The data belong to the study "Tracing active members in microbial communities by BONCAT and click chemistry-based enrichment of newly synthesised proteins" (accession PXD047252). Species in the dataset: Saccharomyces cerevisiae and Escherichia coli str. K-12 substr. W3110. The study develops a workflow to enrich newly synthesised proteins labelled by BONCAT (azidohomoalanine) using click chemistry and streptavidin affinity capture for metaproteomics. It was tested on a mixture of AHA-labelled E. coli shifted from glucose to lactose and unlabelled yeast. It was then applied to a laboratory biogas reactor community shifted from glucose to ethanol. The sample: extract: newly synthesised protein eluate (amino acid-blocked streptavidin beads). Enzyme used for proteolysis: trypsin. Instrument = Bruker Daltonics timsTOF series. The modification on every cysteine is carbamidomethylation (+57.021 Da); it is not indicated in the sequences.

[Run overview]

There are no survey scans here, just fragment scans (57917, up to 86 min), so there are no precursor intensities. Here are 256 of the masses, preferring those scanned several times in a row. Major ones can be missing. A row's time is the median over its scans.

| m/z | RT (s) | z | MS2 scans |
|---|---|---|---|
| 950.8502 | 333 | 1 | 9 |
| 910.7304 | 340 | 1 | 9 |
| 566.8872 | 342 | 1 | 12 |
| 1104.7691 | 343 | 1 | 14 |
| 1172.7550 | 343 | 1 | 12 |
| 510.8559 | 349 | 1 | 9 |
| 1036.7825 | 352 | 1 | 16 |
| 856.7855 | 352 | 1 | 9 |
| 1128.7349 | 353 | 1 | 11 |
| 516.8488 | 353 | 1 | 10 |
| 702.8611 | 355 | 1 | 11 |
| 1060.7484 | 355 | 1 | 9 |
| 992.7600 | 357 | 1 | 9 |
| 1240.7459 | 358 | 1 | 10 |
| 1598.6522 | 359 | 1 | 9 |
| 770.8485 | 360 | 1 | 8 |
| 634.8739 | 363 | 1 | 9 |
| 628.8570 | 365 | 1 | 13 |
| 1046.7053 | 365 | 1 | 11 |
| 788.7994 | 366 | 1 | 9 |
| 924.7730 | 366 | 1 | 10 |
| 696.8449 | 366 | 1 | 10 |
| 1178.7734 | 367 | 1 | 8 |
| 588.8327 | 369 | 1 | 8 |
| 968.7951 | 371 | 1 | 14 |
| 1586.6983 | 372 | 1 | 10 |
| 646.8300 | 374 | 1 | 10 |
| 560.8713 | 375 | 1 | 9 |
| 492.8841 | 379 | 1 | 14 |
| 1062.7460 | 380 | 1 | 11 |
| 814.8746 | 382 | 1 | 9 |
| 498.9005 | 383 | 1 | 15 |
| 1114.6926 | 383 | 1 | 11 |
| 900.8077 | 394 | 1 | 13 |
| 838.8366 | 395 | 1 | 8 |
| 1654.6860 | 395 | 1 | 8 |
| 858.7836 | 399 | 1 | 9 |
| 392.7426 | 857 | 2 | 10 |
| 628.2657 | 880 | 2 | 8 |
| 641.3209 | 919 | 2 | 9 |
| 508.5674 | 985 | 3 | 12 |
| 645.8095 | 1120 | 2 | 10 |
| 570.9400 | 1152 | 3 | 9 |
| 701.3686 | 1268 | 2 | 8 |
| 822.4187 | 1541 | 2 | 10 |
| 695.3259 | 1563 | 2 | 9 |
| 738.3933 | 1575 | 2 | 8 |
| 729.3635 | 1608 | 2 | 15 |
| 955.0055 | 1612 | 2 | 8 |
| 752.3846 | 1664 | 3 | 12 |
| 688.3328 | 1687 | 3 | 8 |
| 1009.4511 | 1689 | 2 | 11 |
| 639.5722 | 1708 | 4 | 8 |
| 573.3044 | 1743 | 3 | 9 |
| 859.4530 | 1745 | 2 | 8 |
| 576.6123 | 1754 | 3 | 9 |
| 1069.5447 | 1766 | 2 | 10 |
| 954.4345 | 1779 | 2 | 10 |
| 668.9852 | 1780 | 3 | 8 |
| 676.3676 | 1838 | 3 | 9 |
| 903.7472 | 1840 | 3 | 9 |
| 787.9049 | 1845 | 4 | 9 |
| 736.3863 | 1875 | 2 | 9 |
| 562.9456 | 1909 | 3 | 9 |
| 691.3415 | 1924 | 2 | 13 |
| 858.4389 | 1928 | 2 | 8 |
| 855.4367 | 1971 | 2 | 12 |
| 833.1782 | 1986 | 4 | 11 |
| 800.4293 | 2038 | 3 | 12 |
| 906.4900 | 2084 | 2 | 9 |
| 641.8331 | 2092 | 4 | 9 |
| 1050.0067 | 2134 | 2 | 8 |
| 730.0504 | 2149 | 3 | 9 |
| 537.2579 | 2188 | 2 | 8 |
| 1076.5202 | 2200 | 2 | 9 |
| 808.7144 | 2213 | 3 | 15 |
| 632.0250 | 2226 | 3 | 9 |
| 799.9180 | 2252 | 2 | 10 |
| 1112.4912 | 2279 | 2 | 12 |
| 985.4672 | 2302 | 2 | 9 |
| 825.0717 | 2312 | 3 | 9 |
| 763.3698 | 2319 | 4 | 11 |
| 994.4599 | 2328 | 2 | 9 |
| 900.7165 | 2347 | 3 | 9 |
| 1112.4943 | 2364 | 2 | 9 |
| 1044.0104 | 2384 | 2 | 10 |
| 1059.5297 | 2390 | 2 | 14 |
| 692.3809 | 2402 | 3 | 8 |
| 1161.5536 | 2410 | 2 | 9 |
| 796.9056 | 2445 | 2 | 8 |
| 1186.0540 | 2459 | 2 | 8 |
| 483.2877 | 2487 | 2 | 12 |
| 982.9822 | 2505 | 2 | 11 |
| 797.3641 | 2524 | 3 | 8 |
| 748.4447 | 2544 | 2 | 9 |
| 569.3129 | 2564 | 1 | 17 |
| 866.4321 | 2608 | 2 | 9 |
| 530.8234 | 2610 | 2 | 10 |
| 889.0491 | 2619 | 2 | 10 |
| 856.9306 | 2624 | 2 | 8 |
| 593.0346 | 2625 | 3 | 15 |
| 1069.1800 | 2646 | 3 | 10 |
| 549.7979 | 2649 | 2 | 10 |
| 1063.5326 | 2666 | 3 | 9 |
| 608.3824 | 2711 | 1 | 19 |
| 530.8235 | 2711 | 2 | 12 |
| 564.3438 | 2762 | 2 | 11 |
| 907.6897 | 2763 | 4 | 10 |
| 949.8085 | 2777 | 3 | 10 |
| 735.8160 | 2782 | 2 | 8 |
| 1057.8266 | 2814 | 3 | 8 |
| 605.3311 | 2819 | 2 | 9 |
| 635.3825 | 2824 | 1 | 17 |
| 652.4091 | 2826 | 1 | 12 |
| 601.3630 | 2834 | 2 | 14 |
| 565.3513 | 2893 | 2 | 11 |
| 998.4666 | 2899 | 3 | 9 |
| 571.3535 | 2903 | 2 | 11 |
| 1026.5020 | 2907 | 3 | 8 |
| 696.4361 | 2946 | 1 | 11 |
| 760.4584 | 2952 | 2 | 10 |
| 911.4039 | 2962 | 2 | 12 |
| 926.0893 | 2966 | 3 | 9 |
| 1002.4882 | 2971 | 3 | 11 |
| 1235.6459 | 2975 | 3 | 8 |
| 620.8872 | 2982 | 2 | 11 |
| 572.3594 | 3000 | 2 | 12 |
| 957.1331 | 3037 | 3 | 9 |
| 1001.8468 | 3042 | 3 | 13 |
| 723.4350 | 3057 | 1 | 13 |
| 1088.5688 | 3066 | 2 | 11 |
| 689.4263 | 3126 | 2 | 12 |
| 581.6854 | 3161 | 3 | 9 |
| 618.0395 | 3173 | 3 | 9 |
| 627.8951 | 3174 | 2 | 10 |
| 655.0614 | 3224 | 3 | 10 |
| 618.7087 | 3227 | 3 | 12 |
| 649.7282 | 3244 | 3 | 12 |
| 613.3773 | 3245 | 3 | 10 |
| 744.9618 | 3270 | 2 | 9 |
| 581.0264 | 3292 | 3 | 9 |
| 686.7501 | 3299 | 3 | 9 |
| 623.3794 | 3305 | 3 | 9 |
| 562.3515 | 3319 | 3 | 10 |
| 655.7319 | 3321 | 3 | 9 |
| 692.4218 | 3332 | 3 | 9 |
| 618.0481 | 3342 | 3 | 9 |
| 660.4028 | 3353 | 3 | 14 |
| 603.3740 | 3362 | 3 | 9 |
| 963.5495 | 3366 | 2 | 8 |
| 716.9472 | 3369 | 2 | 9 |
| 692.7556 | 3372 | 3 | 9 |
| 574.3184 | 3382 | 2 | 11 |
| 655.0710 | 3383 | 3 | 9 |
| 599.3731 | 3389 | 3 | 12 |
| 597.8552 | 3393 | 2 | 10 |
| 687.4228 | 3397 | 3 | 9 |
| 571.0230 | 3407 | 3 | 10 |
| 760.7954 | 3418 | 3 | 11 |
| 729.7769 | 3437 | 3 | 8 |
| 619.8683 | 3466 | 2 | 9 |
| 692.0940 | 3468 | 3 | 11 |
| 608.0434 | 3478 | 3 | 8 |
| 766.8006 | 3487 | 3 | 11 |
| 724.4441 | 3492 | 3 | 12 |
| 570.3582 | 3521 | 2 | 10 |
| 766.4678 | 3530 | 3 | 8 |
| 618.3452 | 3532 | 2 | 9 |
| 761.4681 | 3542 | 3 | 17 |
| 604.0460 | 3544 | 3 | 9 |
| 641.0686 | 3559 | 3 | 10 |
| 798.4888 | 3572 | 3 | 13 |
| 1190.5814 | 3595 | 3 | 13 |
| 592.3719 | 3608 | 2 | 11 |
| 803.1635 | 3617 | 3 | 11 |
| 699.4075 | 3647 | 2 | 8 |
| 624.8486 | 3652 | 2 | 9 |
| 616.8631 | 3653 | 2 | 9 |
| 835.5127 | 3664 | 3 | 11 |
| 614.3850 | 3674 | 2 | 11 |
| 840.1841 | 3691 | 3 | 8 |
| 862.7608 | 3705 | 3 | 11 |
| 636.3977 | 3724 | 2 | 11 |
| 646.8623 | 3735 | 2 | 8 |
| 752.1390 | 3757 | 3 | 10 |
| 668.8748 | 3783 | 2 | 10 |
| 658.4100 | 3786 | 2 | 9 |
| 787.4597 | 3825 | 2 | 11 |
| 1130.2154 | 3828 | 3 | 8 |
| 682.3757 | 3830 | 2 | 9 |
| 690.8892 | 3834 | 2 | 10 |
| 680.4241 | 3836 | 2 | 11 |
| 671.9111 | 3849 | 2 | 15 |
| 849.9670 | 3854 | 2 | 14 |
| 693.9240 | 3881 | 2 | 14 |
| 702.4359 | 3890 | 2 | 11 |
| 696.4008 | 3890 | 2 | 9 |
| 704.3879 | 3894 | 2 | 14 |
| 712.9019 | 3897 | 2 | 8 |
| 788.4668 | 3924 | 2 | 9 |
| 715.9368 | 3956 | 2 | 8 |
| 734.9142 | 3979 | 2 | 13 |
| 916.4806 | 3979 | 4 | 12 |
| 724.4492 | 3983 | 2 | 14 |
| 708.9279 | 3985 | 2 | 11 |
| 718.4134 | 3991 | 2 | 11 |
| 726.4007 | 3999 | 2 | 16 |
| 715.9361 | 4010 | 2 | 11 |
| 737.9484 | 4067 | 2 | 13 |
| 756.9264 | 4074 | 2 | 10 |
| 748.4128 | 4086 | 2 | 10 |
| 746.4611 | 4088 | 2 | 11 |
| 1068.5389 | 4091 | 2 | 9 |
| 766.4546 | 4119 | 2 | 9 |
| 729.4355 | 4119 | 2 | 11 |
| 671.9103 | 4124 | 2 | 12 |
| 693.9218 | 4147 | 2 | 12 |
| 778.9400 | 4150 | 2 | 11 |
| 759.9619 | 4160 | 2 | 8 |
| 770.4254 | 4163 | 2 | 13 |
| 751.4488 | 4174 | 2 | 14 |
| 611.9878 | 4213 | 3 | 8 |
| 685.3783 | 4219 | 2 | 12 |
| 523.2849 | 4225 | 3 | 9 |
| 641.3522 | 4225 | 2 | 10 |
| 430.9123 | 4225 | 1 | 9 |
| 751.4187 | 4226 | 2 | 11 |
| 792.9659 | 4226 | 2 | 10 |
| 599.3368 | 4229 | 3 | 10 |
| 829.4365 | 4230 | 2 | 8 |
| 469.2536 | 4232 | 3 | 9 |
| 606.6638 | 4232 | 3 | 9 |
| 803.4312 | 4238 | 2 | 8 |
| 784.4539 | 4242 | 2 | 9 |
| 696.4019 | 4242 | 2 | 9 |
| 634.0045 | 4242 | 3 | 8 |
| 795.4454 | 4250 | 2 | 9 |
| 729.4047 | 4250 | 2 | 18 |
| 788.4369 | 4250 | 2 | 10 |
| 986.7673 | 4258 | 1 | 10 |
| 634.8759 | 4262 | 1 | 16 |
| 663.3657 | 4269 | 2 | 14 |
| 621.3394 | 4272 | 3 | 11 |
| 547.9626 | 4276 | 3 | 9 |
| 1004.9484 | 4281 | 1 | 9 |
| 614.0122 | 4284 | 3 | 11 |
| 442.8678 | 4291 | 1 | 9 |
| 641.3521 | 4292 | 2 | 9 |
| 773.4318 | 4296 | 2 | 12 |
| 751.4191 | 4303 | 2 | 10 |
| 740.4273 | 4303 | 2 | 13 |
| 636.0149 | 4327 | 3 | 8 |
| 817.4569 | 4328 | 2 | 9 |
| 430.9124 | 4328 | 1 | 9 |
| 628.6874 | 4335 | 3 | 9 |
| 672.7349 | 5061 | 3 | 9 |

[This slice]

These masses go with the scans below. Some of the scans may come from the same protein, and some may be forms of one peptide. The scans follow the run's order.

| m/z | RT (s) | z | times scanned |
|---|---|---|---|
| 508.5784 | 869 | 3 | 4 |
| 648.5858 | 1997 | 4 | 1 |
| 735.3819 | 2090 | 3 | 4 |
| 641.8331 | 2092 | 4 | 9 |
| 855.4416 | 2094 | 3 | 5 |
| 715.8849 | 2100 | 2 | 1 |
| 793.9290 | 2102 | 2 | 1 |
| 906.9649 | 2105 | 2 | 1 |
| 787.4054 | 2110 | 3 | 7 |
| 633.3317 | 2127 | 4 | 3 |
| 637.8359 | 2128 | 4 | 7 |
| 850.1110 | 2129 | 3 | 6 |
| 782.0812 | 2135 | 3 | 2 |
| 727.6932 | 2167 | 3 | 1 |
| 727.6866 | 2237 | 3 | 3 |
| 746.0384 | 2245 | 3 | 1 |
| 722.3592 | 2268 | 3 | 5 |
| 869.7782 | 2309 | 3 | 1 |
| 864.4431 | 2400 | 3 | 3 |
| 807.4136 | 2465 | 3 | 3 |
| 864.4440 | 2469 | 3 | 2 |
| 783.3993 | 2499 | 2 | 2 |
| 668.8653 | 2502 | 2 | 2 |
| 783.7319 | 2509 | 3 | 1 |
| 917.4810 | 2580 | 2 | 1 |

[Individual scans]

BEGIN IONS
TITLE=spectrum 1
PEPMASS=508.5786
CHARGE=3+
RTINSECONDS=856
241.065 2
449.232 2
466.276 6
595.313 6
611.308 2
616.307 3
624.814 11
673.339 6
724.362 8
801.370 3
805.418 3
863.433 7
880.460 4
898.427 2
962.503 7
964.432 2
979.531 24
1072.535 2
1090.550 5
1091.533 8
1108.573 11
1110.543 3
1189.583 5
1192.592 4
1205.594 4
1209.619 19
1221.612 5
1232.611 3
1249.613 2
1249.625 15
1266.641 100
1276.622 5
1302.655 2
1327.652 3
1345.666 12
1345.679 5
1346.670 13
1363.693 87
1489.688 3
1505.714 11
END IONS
Putative IDs:
* CPGTEVREEYKR (firm, 99%)
Fragment matches:
  466.276 y3
  595.313 y4
  724.362 y5
  880.460 y6
  979.531 y7
  1108.573 y8
  1209.619 y9
  1266.641 y10
  1363.693 y11
  863.433 y6-NH3
  962.503 y7-NH3
  1192.592 y9-NH3
  1249.613 y10-NH3
  624.814 y10-H2O 2+
  1345.679 y11-H2O
  1346.670 y11-NH3
  673.339 y11-H2O 2+

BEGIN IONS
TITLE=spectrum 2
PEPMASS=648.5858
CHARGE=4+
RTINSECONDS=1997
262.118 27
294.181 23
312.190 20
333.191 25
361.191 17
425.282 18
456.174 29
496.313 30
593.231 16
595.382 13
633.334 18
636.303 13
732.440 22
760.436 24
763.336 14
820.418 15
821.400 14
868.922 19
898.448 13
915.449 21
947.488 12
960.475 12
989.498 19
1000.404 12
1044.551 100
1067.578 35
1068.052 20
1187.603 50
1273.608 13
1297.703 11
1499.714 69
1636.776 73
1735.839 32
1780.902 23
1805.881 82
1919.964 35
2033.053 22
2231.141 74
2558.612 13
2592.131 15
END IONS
Putative IDs: none found

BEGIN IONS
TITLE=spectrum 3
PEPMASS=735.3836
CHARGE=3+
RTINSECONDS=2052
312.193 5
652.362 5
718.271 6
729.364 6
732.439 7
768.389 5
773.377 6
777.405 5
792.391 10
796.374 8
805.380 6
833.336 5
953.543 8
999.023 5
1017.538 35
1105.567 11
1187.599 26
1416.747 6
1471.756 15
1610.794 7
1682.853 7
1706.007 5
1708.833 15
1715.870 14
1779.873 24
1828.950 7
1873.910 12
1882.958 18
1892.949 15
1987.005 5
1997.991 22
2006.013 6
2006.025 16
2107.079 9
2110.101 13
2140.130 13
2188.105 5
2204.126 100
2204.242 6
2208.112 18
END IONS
Putative IDs:
* PTLIAVHPENDPKGEGM[Oxidation]AIAK (firm, 99%)
Fragment matches:
  792.391 y8
  1017.538 y10
  805.380 y15 2+
  1708.833 y16
  1779.873 y17
  1892.949 y18
  2006.025 y19
  2107.079 y20
  312.193 b3
  732.439 b7
  1187.599 b11
  1873.910 b18
  1987.005 b19
  953.543 y10-CH4SO
  796.374 y15-H2O 2+
  1715.870 y17-CH4SO
  1828.950 y18-CH4SO
  2204.126 precursor

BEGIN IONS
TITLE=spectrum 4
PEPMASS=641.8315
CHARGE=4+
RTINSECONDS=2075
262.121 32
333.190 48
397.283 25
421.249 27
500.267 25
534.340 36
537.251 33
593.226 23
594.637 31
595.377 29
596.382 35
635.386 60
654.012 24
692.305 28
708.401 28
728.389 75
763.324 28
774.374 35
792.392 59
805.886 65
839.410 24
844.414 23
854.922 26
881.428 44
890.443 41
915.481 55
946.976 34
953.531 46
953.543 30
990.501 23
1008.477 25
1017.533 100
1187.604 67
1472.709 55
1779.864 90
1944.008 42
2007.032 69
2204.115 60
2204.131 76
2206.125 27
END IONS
Compared with scan 3, this peptide measures about 360.17 Da heavier. The peaks in common include that scan's y8, y10 and y17.
Putative IDs:
* GFGVPTLIAVHPENDPKGEGM[Oxidation]AIAK (good, 90%)
Fragment matches:
  792.392 y8
  1017.533 y10
  1472.709 y14
  537.251 y15 3+
  854.922 y16 2+
  1779.864 y17
  890.443 y17 2+
  946.976 y18 2+
  2204.131 y21
  262.121 b3
  915.481 b18 2+
  728.389 y8-CH4SO
  774.374 y8-H2O
  953.543 y10-CH4SO
  500.267 y10-H2O 2+
  881.428 y17-H2O 2+
  397.283 int LIAV
  595.377 int PTLIAV

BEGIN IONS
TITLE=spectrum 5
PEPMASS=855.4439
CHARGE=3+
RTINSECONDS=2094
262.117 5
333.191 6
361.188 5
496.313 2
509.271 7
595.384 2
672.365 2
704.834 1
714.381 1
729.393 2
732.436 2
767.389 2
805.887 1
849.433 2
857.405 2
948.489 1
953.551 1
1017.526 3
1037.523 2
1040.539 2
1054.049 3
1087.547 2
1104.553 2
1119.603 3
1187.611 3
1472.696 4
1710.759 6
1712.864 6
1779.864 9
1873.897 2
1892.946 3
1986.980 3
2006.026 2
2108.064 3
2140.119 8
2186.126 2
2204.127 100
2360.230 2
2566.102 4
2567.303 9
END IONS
Same neutral mass as scan 4, at another charge and at about the same time. Shared peaks include that scan's b3, y10, y14, y17 and y21.
Putative IDs:
* GFGVPTLIAVHPENDPKGEGM[Oxidation]AIAK (good, 90%)
Fragment matches:
  1017.526 y10
  509.271 y10 2+
  1472.696 y14
  1779.864 y17
  1892.946 y18
  2006.026 y19
  1054.049 y20 2+
  2204.127 y21
  2360.230 y23
  262.117 b3
  361.188 b4
  672.365 b7
  2140.119 y21-CH4SO
  2186.126 y21-H2O
  333.191 a4
  849.433 precursor-H2O 3+
  496.313 int PTLIA

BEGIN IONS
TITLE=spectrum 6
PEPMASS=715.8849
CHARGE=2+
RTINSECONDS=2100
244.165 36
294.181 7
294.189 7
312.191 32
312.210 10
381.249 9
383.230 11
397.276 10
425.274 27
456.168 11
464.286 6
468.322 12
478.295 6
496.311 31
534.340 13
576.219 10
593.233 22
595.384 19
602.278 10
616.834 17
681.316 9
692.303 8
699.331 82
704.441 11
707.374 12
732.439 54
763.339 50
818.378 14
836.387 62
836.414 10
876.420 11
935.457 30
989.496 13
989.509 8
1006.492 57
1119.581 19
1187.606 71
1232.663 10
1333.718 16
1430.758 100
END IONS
Compared with scan 3, the neutral mass is about 773.37 Da lighter. Shared peaks include that scan's b3, b7 and b11. Shifted by that mass: that scan's y10 to 244.165 (y2 here), y16 to 935.457 (y8 here), y17 to 1006.492 (y9 here), y18 to 1119.581 (y10 here), y19 to 1232.663 (y11 here).
Putative IDs:
* PTLIAVHPENDPK (firm, 99%)
Fragment matches:
  244.165 y2
  602.278 y5
  699.331 y6
  836.387 y7
  935.457 y8
  1006.492 y9
  1119.581 y10
  1232.663 y11
  616.834 y11 2+
  1333.718 y12
  312.191 b3
  425.274 b4
  496.311 b5
  595.384 b6
  732.439 b7
  1187.606 b11
  681.316 y6-H2O
  818.378 y7-H2O
  294.181 b3-H2O
  478.295 b5-H2O
  704.441 a7
  707.374 precursor-NH3 2+
  1430.758 precursor

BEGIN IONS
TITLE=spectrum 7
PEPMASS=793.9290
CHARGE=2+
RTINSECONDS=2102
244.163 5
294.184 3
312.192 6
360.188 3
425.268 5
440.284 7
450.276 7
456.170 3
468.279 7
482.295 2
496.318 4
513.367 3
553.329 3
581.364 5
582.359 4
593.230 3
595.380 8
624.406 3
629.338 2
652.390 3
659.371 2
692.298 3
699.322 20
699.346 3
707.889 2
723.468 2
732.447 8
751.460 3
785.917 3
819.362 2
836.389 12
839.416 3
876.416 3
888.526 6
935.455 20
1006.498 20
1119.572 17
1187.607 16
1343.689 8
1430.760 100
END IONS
Against scan 6, the neutral mass is about 156.09 Da heavier. Recurring here: that scan's y2, y6, y7, y8, y9 and y10. Shifted by that mass: that scan's b3 to 468.279 (b5 here), b4 to 581.364 (b6 here), b5 to 652.390 (b7 here), b6 to 751.460 (b8 here), b7 to 888.526 (b9 here).
Putative IDs:
* GVPTLIAVHPENDPK (firm, 99%)
Fragment matches:
  244.163 y2
  699.322 y6
  836.389 y7
  935.455 y8
  1006.498 y9
  1119.572 y10
  1430.760 y13
  468.279 b5
  581.364 b6
  652.390 b7
  751.460 b8
  888.526 b9
  1343.689 b13
  819.362 y7-NH3
  450.276 b5-H2O
  440.284 a5
  624.406 a7
  723.468 a8
  312.192 int PTL
  456.170 int PEND
  595.380 int PTLIAV

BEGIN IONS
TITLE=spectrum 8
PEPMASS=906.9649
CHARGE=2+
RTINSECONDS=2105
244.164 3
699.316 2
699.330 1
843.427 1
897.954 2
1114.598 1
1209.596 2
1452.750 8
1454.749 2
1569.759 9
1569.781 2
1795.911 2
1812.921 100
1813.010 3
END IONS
Putative IDs: unassigned

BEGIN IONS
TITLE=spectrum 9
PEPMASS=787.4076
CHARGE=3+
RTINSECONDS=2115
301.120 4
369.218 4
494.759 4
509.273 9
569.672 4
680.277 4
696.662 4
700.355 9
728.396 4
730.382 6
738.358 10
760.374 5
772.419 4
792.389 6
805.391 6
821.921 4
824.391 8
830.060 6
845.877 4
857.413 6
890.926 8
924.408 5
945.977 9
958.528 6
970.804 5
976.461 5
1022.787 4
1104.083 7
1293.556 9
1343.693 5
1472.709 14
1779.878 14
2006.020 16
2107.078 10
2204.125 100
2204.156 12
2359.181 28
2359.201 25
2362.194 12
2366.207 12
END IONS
Relative to scan 3, this peptide measures about 156.07 Da heavier. Recurring here: scan 3's y8, y15 2+, y17, y19 and y20. Moved by the same mass: scan 3's b11 to 1343.693 (b13 here).
Putative IDs:
* GVPTLIAVHPENDPKGEGM[Oxidation]AIAK (good, 90%)
Fragment matches:
  792.389 y8
  509.273 y10 2+
  1472.709 y14
  805.391 y15 2+
  1779.878 y17
  2006.020 y19
  2107.078 y20
  2204.125 y21
  1343.693 b13
  728.396 y8-CH4SO

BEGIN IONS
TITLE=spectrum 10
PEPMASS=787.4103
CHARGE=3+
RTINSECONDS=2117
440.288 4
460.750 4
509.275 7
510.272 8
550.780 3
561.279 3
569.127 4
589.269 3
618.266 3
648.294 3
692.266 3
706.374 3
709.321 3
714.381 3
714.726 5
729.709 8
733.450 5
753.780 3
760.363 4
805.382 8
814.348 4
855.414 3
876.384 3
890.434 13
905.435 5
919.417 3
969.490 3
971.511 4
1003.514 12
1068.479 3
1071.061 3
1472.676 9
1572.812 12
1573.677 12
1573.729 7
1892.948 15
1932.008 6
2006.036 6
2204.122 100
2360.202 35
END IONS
The same precursor as scan 9 and at about the same time. Shared peaks include that scan's y10 2+, y14, y15 2+, y19 and y21.
Putative IDs:
* GVPTLIAVHPENDPKGEGM[Oxidation]AIAK (good, 90%)
Fragment matches:
  460.750 y9 2+
  509.275 y10 2+
  1472.676 y14
  805.382 y15 2+
  890.434 y17 2+
  1892.948 y18
  2006.036 y19
  1003.514 y19 2+
  2204.122 y21
  733.450 b8-H2O

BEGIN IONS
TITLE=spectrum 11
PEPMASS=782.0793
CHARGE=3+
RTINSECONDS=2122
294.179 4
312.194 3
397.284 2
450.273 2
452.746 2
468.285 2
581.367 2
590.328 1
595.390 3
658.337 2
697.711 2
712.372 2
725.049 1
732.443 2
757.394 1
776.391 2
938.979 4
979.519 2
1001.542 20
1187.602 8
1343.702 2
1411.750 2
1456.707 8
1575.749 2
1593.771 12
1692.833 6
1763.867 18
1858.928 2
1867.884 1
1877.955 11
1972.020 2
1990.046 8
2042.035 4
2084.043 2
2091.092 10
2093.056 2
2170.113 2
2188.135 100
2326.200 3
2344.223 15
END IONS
Relative to scan 9, the neutral mass is about 15.98 Da lighter. The peaks in common include that scan's b13. Moved by the same mass: that scan's y8 to 776.391, y14 to 1456.707, y17 to 1763.867, y19 to 1990.046, y20 to 2091.092.
Putative IDs:
* GVPTLIAVHPENDPKGEGMAIAK (firm, 99%)
Fragment matches:
  590.328 y6
  776.391 y8
  452.746 y9 2+
  1001.542 y10
  1456.707 y14
  1593.771 y15
  1692.833 y16
  1763.867 y17
  938.979 y18 2+
  1990.046 y19
  2091.092 y20
  2188.135 y21
  468.285 b5
  581.367 b6
  1343.702 b13
  1575.749 y15-H2O
  1858.928 y18-H2O
  1972.020 y19-H2O
  2170.113 y21-H2O
  450.273 b5-H2O
  712.372 b14-NH3 2+
  2344.223 precursor
  294.179 int PTL-H2O
  312.194 int PTL

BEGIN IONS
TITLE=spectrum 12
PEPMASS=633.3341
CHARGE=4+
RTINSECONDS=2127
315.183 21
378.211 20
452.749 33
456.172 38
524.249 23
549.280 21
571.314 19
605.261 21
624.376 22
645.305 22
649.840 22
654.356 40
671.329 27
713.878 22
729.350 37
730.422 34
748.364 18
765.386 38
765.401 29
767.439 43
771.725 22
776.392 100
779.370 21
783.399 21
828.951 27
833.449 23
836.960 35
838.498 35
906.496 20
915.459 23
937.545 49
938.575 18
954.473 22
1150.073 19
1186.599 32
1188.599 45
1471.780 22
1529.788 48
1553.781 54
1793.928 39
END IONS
Putative IDs:
* GFGVPT[Dehydrated]LIAVHPENDPKGEGMAIAK (speculative, 30%)
Fragment matches:
  776.392 y8
  452.749 y9 2+
  654.356 b7
  767.439 b8
  937.545 b10
  1529.788 b15
  765.386 b15 2+
  771.725 b23 3+
  671.329 y13-H2O 2+
  1793.928 b18-H2O
  456.172 int PEND

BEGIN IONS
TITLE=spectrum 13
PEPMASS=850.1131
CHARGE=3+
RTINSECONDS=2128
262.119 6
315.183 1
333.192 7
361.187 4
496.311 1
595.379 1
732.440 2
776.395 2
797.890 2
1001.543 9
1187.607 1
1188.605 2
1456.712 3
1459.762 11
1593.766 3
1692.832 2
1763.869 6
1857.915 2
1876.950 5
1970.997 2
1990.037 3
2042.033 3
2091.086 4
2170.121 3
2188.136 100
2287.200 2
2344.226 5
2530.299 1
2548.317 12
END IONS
Compared with scan 4, this peptide measures about 15.98 Da lighter. Recurring here: that scan's b3. Shifted by that mass: that scan's y8 to 776.395, y10 to 1001.543, y14 to 1456.712, y17 to 1763.869, y21 to 2188.136.
Putative IDs:
* GFGVPTLIAVHPENDPKGEGMAIAK (firm, 99%)
Fragment matches:
  776.395 y8
  1001.543 y10
  1456.712 y14
  1593.766 y15
  1692.832 y16
  1763.869 y17
  1876.950 y18
  1990.037 y19
  2091.086 y20
  2188.136 y21
  2287.200 y22
  2344.226 y23
  262.119 b3
  361.187 b4
  2170.121 y21-H2O
  333.192 a4
  2548.317 precursor
  496.311 int PTLIA
  595.379 int PTLIAV

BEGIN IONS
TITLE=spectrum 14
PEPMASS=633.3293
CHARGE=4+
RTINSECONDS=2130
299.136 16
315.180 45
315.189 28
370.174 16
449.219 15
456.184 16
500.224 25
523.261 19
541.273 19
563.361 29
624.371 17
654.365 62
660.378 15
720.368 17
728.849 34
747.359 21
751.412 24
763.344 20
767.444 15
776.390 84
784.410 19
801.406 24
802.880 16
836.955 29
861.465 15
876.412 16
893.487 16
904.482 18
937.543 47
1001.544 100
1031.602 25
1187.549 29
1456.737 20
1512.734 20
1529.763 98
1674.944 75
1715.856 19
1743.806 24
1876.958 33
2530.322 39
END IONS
Putative IDs:
* GFGVPT[Dehydrated]LIAVHPENDPKGEGMAIAK (speculative, 35%)
Fragment matches:
  776.390 y8
  904.482 y9
  1001.544 y10
  1456.737 y14
  728.849 y14 2+
  1876.958 y18
  541.273 b6
  654.365 b7
  767.444 b8
  937.543 b10
  1529.763 b15
  523.261 b6-H2O
  1512.734 b15-NH3

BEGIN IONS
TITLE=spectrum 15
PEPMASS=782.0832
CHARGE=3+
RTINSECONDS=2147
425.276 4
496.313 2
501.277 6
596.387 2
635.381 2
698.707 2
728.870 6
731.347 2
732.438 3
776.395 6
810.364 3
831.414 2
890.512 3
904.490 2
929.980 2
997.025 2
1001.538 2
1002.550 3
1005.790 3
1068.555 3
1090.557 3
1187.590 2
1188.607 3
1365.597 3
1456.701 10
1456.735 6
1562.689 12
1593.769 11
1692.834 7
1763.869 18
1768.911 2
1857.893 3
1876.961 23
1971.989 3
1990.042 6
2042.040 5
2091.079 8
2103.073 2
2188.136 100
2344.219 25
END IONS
Same precursor as scan 11 and at about the same time. Shared peaks include that scan's y10, y14, y15, y16, y17, y19, y20 and y21.
Putative IDs:
* GVPTLIAVHPENDPKGEGMAIAK (firm, 99%)
Fragment matches:
  776.395 y8
  904.490 y9
  1001.538 y10
  501.277 y10 2+
  1456.701 y14
  1593.769 y15
  1692.834 y16
  1763.869 y17
  1876.961 y18
  1990.042 y19
  2091.079 y20
  2188.136 y21
  929.980 y18-H2O 2+
  1090.557 b22-H2O 2+
  2344.219 precursor
  425.276 int PTLI
  496.313 int PTLIA

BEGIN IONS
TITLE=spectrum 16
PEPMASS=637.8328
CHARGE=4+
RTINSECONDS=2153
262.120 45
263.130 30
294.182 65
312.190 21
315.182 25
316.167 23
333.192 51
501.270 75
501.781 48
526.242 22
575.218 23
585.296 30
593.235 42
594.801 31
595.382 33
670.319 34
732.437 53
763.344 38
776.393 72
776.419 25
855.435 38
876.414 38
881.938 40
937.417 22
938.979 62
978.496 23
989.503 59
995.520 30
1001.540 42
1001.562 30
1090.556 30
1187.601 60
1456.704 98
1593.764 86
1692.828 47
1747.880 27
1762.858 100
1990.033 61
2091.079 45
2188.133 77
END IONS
Same neutral mass as scan 13, in a different charge state and at about the same time. The peaks in common include scan 13's y8, y10, y14, y15, y16, y19, y20 and y21.
Putative IDs:
* GFGVPTLIAVHPENDPKGEGMAIAK (good, 90%)
Fragment matches:
  776.393 y8
  1001.540 y10
  501.270 y10 2+
  1456.704 y14
  1593.764 y15
  1692.828 y16
  938.979 y18 2+
  1990.033 y19
  995.520 y19 2+
  2091.079 y20
  2188.133 y21
  262.120 b3
  294.182 int PTL-H2O
  312.190 int PTL
  316.167 int MAI
  595.382 int PTLIAV

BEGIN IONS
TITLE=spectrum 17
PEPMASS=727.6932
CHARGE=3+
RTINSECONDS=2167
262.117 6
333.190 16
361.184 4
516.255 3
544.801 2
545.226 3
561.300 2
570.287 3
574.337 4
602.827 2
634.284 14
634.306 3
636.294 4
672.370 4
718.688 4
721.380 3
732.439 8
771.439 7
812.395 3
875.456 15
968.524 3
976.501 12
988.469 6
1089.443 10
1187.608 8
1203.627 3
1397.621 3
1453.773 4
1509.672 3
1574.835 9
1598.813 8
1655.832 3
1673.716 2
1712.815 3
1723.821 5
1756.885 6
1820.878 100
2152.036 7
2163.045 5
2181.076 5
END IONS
Relative to scan 4, this peptide measures about 383.24 Da lighter. Shared peaks include that scan's b3. Shifted by that mass: scan 4's y10 to 634.284 (y6 here), y21 to 1820.878 (y17 here).
Putative IDs:
* GFGVPTLIAVHPENDPKGEGM[Oxidation] (good, 85%)
Fragment matches:
  634.284 y6
  1089.443 y10
  545.226 y10 2+
  1509.672 y14
  1723.821 y16
  1820.878 y17
  262.117 b3
  361.184 b4
  672.370 b7
  570.287 y6-CH4SO
  1756.885 y17-CH4SO
  333.190 a4

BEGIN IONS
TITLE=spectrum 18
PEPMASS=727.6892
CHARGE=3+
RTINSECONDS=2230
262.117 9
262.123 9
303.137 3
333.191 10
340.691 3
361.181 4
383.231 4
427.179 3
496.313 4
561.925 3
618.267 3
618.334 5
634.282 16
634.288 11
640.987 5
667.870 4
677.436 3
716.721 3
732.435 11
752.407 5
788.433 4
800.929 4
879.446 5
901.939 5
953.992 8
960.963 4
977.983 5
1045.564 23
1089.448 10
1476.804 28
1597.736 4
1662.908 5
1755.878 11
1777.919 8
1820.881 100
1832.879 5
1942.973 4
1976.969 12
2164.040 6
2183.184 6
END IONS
Putative IDs:
* GFGVPTLIAVHPENDPKGEGM[Oxidation] (speculative, 35%)
Fragment matches:
  634.288 y6
  1089.448 y10
  1820.881 y17
  1976.969 y19
  262.117 b3
  361.181 b4
  901.939 y17-H2O 2+
  1755.878 b17-NH3
  333.191 a4
  496.313 int PTLIA

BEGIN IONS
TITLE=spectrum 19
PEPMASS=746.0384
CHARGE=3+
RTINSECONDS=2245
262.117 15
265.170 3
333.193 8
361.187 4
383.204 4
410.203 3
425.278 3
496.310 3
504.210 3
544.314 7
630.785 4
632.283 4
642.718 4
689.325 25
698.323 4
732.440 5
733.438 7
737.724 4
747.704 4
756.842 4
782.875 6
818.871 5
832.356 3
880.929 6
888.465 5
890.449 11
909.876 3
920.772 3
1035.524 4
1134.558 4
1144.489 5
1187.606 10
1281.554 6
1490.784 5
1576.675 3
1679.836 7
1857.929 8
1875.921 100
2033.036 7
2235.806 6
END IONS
Against scan 16, this peptide measures about 312.21 Da lighter. The peaks in common include scan 16's b3. Moved by the same mass, divided by the ion's charge: that scan's y10 to 689.325 (y7 here), y14 to 1144.489 (y11 here), y15 to 1281.554 (y12 here), y18 2+ to 782.875 (y15 2+ here), y21 to 1875.921 (y18 here).
Putative IDs:
* GFGVPTLIAVHPENDPKGEGMA (good, 90%)
Fragment matches:
  689.325 y7
  1144.489 y11
  1281.554 y12
  782.875 y15 2+
  1875.921 y18
  262.117 b3
  361.187 b4
  632.283 y12-H2O 2+
  880.929 y17-H2O 2+
  1857.929 y18-H2O
  333.193 a4
  425.278 int PTLI
  496.310 int PTLIA

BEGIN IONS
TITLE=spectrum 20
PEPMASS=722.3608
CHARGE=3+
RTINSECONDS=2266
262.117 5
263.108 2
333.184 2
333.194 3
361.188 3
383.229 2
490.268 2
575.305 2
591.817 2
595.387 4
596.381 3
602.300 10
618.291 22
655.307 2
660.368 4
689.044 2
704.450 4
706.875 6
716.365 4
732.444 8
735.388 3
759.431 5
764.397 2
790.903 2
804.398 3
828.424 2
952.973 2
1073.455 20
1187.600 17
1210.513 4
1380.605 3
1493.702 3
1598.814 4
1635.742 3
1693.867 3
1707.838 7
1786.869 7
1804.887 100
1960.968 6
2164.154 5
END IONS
Compared with scan 17, the neutral mass is about 16.00 Da lighter. Recurring here: that scan's b3 and b4. Moved by the same mass: scan 17's y6 to 618.291, y10 to 1073.455, y14 to 1493.702, y16 to 1707.838, y17 to 1804.887.
Putative IDs:
* GFGVPTLIAVHPENDPKGEGM (firm, 99%)
Fragment matches:
  618.291 y6
  1073.455 y10
  1210.513 y11
  1380.605 y13
  1493.702 y14
  1707.838 y16
  1804.887 y17
  1960.968 y19
  262.117 b3
  361.188 b4
  1786.869 y17-H2O
  333.194 a4
  716.365 precursor-H2O 3+

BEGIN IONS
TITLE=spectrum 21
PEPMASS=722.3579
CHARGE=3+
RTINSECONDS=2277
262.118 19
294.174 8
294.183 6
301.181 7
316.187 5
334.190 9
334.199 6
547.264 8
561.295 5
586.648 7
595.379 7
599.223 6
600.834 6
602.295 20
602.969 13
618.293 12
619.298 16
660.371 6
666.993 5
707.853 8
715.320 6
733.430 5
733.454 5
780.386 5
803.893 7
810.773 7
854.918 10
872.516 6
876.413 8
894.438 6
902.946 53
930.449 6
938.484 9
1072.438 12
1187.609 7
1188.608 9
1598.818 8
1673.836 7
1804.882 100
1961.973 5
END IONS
Same precursor as scan 20 and at about the same time. The peaks in common include scan 20's b3, y6 and y17.
Putative IDs:
* GFGVPTLIAVHPENDPKGEGM (tentative, 60%)
Fragment matches:
  618.293 y6
  803.893 y15 2+
  1804.882 y17
  902.946 y17 2+
  262.118 b3
  894.438 y17-NH3 2+
  595.379 int PTLIAV

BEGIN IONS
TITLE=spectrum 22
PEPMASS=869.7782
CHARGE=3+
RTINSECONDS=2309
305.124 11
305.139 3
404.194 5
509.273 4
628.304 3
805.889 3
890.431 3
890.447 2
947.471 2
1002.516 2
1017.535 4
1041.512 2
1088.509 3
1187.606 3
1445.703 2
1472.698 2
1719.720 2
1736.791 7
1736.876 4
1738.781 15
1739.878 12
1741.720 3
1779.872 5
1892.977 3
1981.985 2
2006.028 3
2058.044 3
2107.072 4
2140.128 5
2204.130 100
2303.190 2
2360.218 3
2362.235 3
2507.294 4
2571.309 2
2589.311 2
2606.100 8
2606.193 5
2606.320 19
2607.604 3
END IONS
Putative IDs:
* [Carbamyl]-GFGVPTLIAVHPENDPKGEGM[Oxidation]AIAK (tentative, 40%)
Fragment matches:
  1017.535 y10
  509.273 y10 2+
  1472.698 y14
  1779.872 y17
  890.431 y17 2+
  2006.028 y19
  2107.072 y20
  2204.130 y21
  2303.190 y22
  2360.218 y23
  2507.294 y24
  305.124 b3
  404.194 b4
  2140.128 y21-CH4SO

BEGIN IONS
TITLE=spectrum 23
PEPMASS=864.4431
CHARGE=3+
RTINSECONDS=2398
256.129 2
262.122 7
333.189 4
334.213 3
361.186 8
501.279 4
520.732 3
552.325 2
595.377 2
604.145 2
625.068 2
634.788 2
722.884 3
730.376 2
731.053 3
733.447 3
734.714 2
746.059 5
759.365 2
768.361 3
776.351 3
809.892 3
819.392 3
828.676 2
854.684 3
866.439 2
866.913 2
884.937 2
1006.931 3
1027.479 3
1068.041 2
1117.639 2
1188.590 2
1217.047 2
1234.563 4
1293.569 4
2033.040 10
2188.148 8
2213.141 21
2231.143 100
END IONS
Putative IDs: no peptide assigned

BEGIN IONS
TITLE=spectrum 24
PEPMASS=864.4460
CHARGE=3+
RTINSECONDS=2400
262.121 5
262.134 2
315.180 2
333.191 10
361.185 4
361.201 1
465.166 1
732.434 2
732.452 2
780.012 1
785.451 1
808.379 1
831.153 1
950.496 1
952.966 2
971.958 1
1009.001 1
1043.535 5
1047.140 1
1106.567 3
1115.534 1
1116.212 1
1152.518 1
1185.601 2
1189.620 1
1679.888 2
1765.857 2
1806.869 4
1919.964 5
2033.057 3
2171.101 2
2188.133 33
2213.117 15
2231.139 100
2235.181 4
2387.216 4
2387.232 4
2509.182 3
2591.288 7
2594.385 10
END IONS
Putative IDs:
* GFGVPTLIAVHPENDPK[Carbamyl]GEGMAIAK (speculative, 30%)
* GFGVPTLIAVHPENDPKGEGMAIAK[Carbamyl] (speculative, 5%)
Fragment matches for the leading candidate:
  1806.869 y17
  1919.964 y18
  2033.057 y19
  2231.139 y21
  2387.232 y23
  262.121 b3
  361.185 b4
  785.451 b8
  2213.117 y21-H2O
  1185.601 y23-NH3 2+
  333.191 a4

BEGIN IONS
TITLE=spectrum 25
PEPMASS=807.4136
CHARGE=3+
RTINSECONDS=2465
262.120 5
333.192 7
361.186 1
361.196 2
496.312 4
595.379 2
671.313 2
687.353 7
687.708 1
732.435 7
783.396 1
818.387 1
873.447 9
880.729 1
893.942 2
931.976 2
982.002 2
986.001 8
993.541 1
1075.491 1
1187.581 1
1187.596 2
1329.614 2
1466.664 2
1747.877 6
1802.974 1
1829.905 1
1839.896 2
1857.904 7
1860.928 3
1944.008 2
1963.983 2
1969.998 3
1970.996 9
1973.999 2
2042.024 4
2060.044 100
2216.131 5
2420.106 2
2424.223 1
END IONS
Relative to scan 16, this peptide measures about 128.08 Da lighter. The peaks in common include that scan's b3. Shifted by that mass: that scan's y10 to 873.447 (y9 here), y21 to 2060.044 (y20 here).
Putative IDs:
* GFGVPTLIAVHPENDPKGEGMAIA (good, 90%)
Fragment matches:
  873.447 y9
  818.387 y16 2+
  982.002 y19 2+
  2060.044 y20
  2216.131 y22
  262.120 b3
  361.186 b4
  2042.024 y20-H2O
  333.192 a4
  496.312 int PTLIA
  595.379 int PTLIAV

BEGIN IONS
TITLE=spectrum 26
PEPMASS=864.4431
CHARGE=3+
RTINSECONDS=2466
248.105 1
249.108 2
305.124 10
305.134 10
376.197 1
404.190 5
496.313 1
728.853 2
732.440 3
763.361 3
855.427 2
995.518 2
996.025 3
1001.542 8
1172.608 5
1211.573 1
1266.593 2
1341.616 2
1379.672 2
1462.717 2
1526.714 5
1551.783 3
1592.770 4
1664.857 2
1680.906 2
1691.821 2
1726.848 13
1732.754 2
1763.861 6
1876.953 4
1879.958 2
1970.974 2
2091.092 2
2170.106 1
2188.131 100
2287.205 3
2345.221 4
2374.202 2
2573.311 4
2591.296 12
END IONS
Putative IDs:
* [Carbamyl]-GFGVPTLIAVHPENDPKGEGMAIAK (tentative, 40%)
Fragment matches:
  1001.542 y10
  728.853 y14 2+
  1763.861 y17
  1876.953 y18
  995.518 y19 2+
  2091.092 y20
  2188.131 y21
  2287.205 y22
  1172.608 y23 2+
  248.105 b2
  305.124 b3
  404.190 b4
  2374.202 b23
  2170.106 y21-H2O
  376.197 a4
  496.313 int PTLIA
  996.025 y19 2+ 13C

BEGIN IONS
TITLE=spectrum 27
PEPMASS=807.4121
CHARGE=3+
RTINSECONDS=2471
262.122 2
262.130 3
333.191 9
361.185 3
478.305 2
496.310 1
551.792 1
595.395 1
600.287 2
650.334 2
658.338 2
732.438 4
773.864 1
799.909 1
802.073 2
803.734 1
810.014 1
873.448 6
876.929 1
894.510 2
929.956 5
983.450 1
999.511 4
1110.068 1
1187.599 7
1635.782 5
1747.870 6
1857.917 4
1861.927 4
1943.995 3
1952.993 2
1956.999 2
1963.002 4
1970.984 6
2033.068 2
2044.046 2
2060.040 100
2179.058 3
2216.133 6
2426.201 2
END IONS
The same precursor as scan 25 and at about the same time. The peaks in common include that scan's b3, b4, y9, y20 and y22.
Putative IDs:
* GFGVPTLIAVHPENDPKGEGMAIA (good, 90%)
Fragment matches:
  873.448 y9
  1635.782 y16
  1861.927 y18
  1963.002 y19
  2060.040 y20
  2216.133 y22
  262.122 b3
  361.185 b4
  773.864 y15-H2O 2+
  999.511 b20-H2O 2+
  333.191 a4
  496.310 int PTLIA

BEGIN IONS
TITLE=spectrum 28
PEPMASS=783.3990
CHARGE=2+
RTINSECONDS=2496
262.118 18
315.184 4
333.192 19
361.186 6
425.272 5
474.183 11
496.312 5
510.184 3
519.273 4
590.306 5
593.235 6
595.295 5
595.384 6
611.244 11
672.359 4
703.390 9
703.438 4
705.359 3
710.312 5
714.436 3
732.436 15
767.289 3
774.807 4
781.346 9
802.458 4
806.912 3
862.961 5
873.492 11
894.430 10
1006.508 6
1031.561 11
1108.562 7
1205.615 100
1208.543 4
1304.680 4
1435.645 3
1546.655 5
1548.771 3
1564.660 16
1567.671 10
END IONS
Compared with scan 20, this peptide measures about 599.28 Da lighter. Shared peaks include scan 20's b3 and b4. Shifted by that mass: scan 20's y10 to 474.183 (y4 here), y11 to 611.244 (y5 here), y13 to 781.346 (y7 here), y14 to 894.430 (y8 here), y16 to 1108.562 (y10 here).
Putative IDs:
* GFGVPTLIAVHPEND (firm, 99%)
Fragment matches:
  474.183 y4
  611.244 y5
  710.312 y6
  781.346 y7
  894.430 y8
  1108.562 y10
  1205.615 y11
  1304.680 y12
  262.118 b3
  361.186 b4
  593.235 y5-H2O
  333.192 a4
  425.272 int PTLI
  496.312 int PTLIA
  595.384 int PTLIAV

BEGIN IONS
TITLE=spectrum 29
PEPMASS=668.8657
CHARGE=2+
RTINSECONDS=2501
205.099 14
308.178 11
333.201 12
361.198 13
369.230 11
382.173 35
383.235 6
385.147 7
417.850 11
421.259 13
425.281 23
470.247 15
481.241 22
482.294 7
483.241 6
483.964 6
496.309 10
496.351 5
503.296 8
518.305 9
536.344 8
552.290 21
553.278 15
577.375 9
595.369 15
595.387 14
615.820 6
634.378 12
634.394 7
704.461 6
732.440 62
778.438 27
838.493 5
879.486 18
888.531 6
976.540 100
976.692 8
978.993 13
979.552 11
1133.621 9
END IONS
Compared with scan 28, this peptide measures about 229.07 Da lighter. Moved by the same mass: that scan's y5 to 382.173 (y3 here), y6 to 481.241 (y4 here), y10 to 879.486 (y8 here), y11 to 976.540 (y9 here).
Putative IDs:
* GFGVPTLIAVHPE (firm, 99%)
Fragment matches:
  382.173 y3
  481.241 y4
  778.438 y7
  879.486 y8
  976.540 y9
  205.099 b2
  838.493 b9-H2O
  496.309 int PTLIA

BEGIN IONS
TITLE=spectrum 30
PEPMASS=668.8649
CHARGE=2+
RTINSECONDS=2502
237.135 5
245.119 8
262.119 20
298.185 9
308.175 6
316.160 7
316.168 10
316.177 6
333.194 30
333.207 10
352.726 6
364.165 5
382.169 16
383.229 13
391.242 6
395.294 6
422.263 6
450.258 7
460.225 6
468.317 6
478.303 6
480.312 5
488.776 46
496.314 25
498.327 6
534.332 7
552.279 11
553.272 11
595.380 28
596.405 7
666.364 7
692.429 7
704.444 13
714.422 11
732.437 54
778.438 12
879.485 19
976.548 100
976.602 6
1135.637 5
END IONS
Same precursor as scan 29 and at about the same time. The peaks in common include scan 29's y3, y7, y8 and y9.
Putative IDs:
* GFGVPTLIAVHPE (firm, 99%)
Fragment matches:
  382.169 y3
  552.279 y5
  778.438 y7
  879.485 y8
  976.548 y9
  488.776 y9 2+
  262.119 b3
  364.165 y3-H2O
  496.314 int PTLIA
  595.380 int PTLIAV

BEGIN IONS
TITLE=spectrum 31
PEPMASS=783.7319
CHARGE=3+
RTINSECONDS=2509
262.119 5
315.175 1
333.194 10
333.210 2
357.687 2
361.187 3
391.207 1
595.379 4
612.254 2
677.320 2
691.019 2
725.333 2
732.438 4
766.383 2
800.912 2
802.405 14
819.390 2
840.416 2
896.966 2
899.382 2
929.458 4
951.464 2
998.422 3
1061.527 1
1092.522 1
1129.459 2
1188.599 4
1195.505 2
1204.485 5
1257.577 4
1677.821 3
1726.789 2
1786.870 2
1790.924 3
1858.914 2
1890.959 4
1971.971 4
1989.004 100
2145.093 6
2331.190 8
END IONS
Against scan 27, this peptide measures about 71.04 Da lighter. Recurring here: scan 27's b3 and b4. Moved by the same mass: scan 27's y9 to 802.405 (y8 here), y18 to 1790.924 (y17 here), y20 to 1989.004 (y19 here), y22 to 2145.093 (y21 here).
Putative IDs:
* GFGVPTLIAVHPENDPKGEGMAI (good, 90%)
Fragment matches:
  391.207 y4
  802.405 y8
  1257.577 y12
  1677.821 y16
  1790.924 y17
  1989.004 y19
  2145.093 y21
  262.119 b3
  361.187 b4
  1971.971 y19-NH3
  333.194 a4
  595.379 int PTLIAV

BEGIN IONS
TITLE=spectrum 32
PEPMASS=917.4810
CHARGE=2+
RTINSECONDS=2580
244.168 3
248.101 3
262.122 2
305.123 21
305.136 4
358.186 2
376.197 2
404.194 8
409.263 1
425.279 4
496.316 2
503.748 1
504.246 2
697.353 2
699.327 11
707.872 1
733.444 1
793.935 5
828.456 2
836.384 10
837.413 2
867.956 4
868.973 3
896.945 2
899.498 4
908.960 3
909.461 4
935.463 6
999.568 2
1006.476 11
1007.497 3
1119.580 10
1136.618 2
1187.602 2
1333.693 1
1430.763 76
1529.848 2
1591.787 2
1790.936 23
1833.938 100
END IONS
Compared with scan 7, the neutral mass is about 247.10 Da heavier. Shared peaks include that scan's y2, y6, y7, y8, y9, y10 and y13. Shifted by that mass: that scan's b6 to 828.456 (b8 here), b7 to 899.498 (b9 here).
Putative IDs:
* [Carbamyl]-GFGVPTLIAVHPENDPK (fair, 80%)
Fragment matches:
  244.168 y2
  699.327 y6
  836.384 y7
  935.463 y8
  1006.476 y9
  503.748 y9 2+
  1119.580 y10
  1333.693 y12
  1430.763 y13
  1529.848 y14
  793.935 y15 2+
  248.101 b2
  305.123 b3
  404.194 b4
  828.456 b8
  899.498 b9
  697.353 b7-H2O
  376.197 a4
  908.960 precursor-NH3 2+
  1833.938 precursor
  496.316 int PTLIA
  504.246 y9 2+ 13C
  909.461 precursor-NH3 2+ 13C

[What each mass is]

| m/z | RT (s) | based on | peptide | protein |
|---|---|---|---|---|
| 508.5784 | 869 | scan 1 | CPGTEVREEYKR | ilvC |
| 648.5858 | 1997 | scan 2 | unknown | - |
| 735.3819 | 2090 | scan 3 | PTLIAVHPENDPKGEGM[Oxidation]AIAK | ilvC |
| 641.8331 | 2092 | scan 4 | GFGVPTLIAVHPENDPKGEGM[Oxidation]AIAK | ilvC |
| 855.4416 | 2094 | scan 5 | GFGVPTLIAVHPENDPKGEGM[Oxidation]AIAK | ilvC |
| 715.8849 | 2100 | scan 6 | PTLIAVHPENDPK | ilvC |
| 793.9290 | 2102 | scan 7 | GVPTLIAVHPENDPK | ilvC |
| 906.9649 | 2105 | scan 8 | unknown | - |
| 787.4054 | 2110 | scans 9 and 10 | GVPTLIAVHPENDPKGEGM[Oxidation]AIAK | ilvC |
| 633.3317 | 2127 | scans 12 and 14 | GFGVPT[Dehydrated]LIAVHPENDPKGEGMAIAK (only a guess) | ilvC, if the peptide is right |
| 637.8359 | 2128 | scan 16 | GFGVPTLIAVHPENDPKGEGMAIAK | ilvC |
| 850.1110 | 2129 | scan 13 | GFGVPTLIAVHPENDPKGEGMAIAK | ilvC |
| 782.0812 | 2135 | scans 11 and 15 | GVPTLIAVHPENDPKGEGMAIAK | ilvC |
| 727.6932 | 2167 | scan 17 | GFGVPTLIAVHPENDPKGEGM[Oxidation] | ilvC |
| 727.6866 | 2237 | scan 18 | GFGVPTLIAVHPENDPKGEGM[Oxidation] (only a guess) | ilvC, if the peptide is right |
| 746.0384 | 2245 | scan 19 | GFGVPTLIAVHPENDPKGEGMA | ilvC |
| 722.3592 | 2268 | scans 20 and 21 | GFGVPTLIAVHPENDPKGEGM | ilvC |
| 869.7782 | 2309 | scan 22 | [Carbamyl]-GFGVPTLIAVHPENDPKGEGM[Oxidation]AIAK (only a guess) | ilvC, if the peptide is right |
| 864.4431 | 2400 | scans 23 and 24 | GFGVPTLIAVHPENDPK[Carbamyl]GEGMAIAK (only a guess) | ilvC, if the peptide is right |
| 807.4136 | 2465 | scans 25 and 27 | GFGVPTLIAVHPENDPKGEGMAIA | ilvC |
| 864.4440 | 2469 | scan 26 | [Carbamyl]-GFGVPTLIAVHPENDPKGEGMAIAK (only a guess) | ilvC, if the peptide is right |
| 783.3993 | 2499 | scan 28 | GFGVPTLIAVHPEND | ilvC |
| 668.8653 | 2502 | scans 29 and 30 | GFGVPTLIAVHPE | ilvC |
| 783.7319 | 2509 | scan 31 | GFGVPTLIAVHPENDPKGEGMAI | ilvC |
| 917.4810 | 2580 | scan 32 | [Carbamyl]-GFGVPTLIAVHPENDPK (uncertain) | ilvC, if the peptide is right |

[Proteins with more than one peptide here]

- Scans 1, 3, 4, 5, 6, 7, 9, 10, 11, 13, 15, 16, 17, 19, 20, 25, 27, 28, 29, 30 and 31: 12 peptides of Ketol-acid reductoisomerase (NADP(+)) (ilvC, P05793). These scans cover residues 156-192 of its 491 residues. Scans 12, 14, 18, 21, 22, 24, 26 and 32 may belong here too.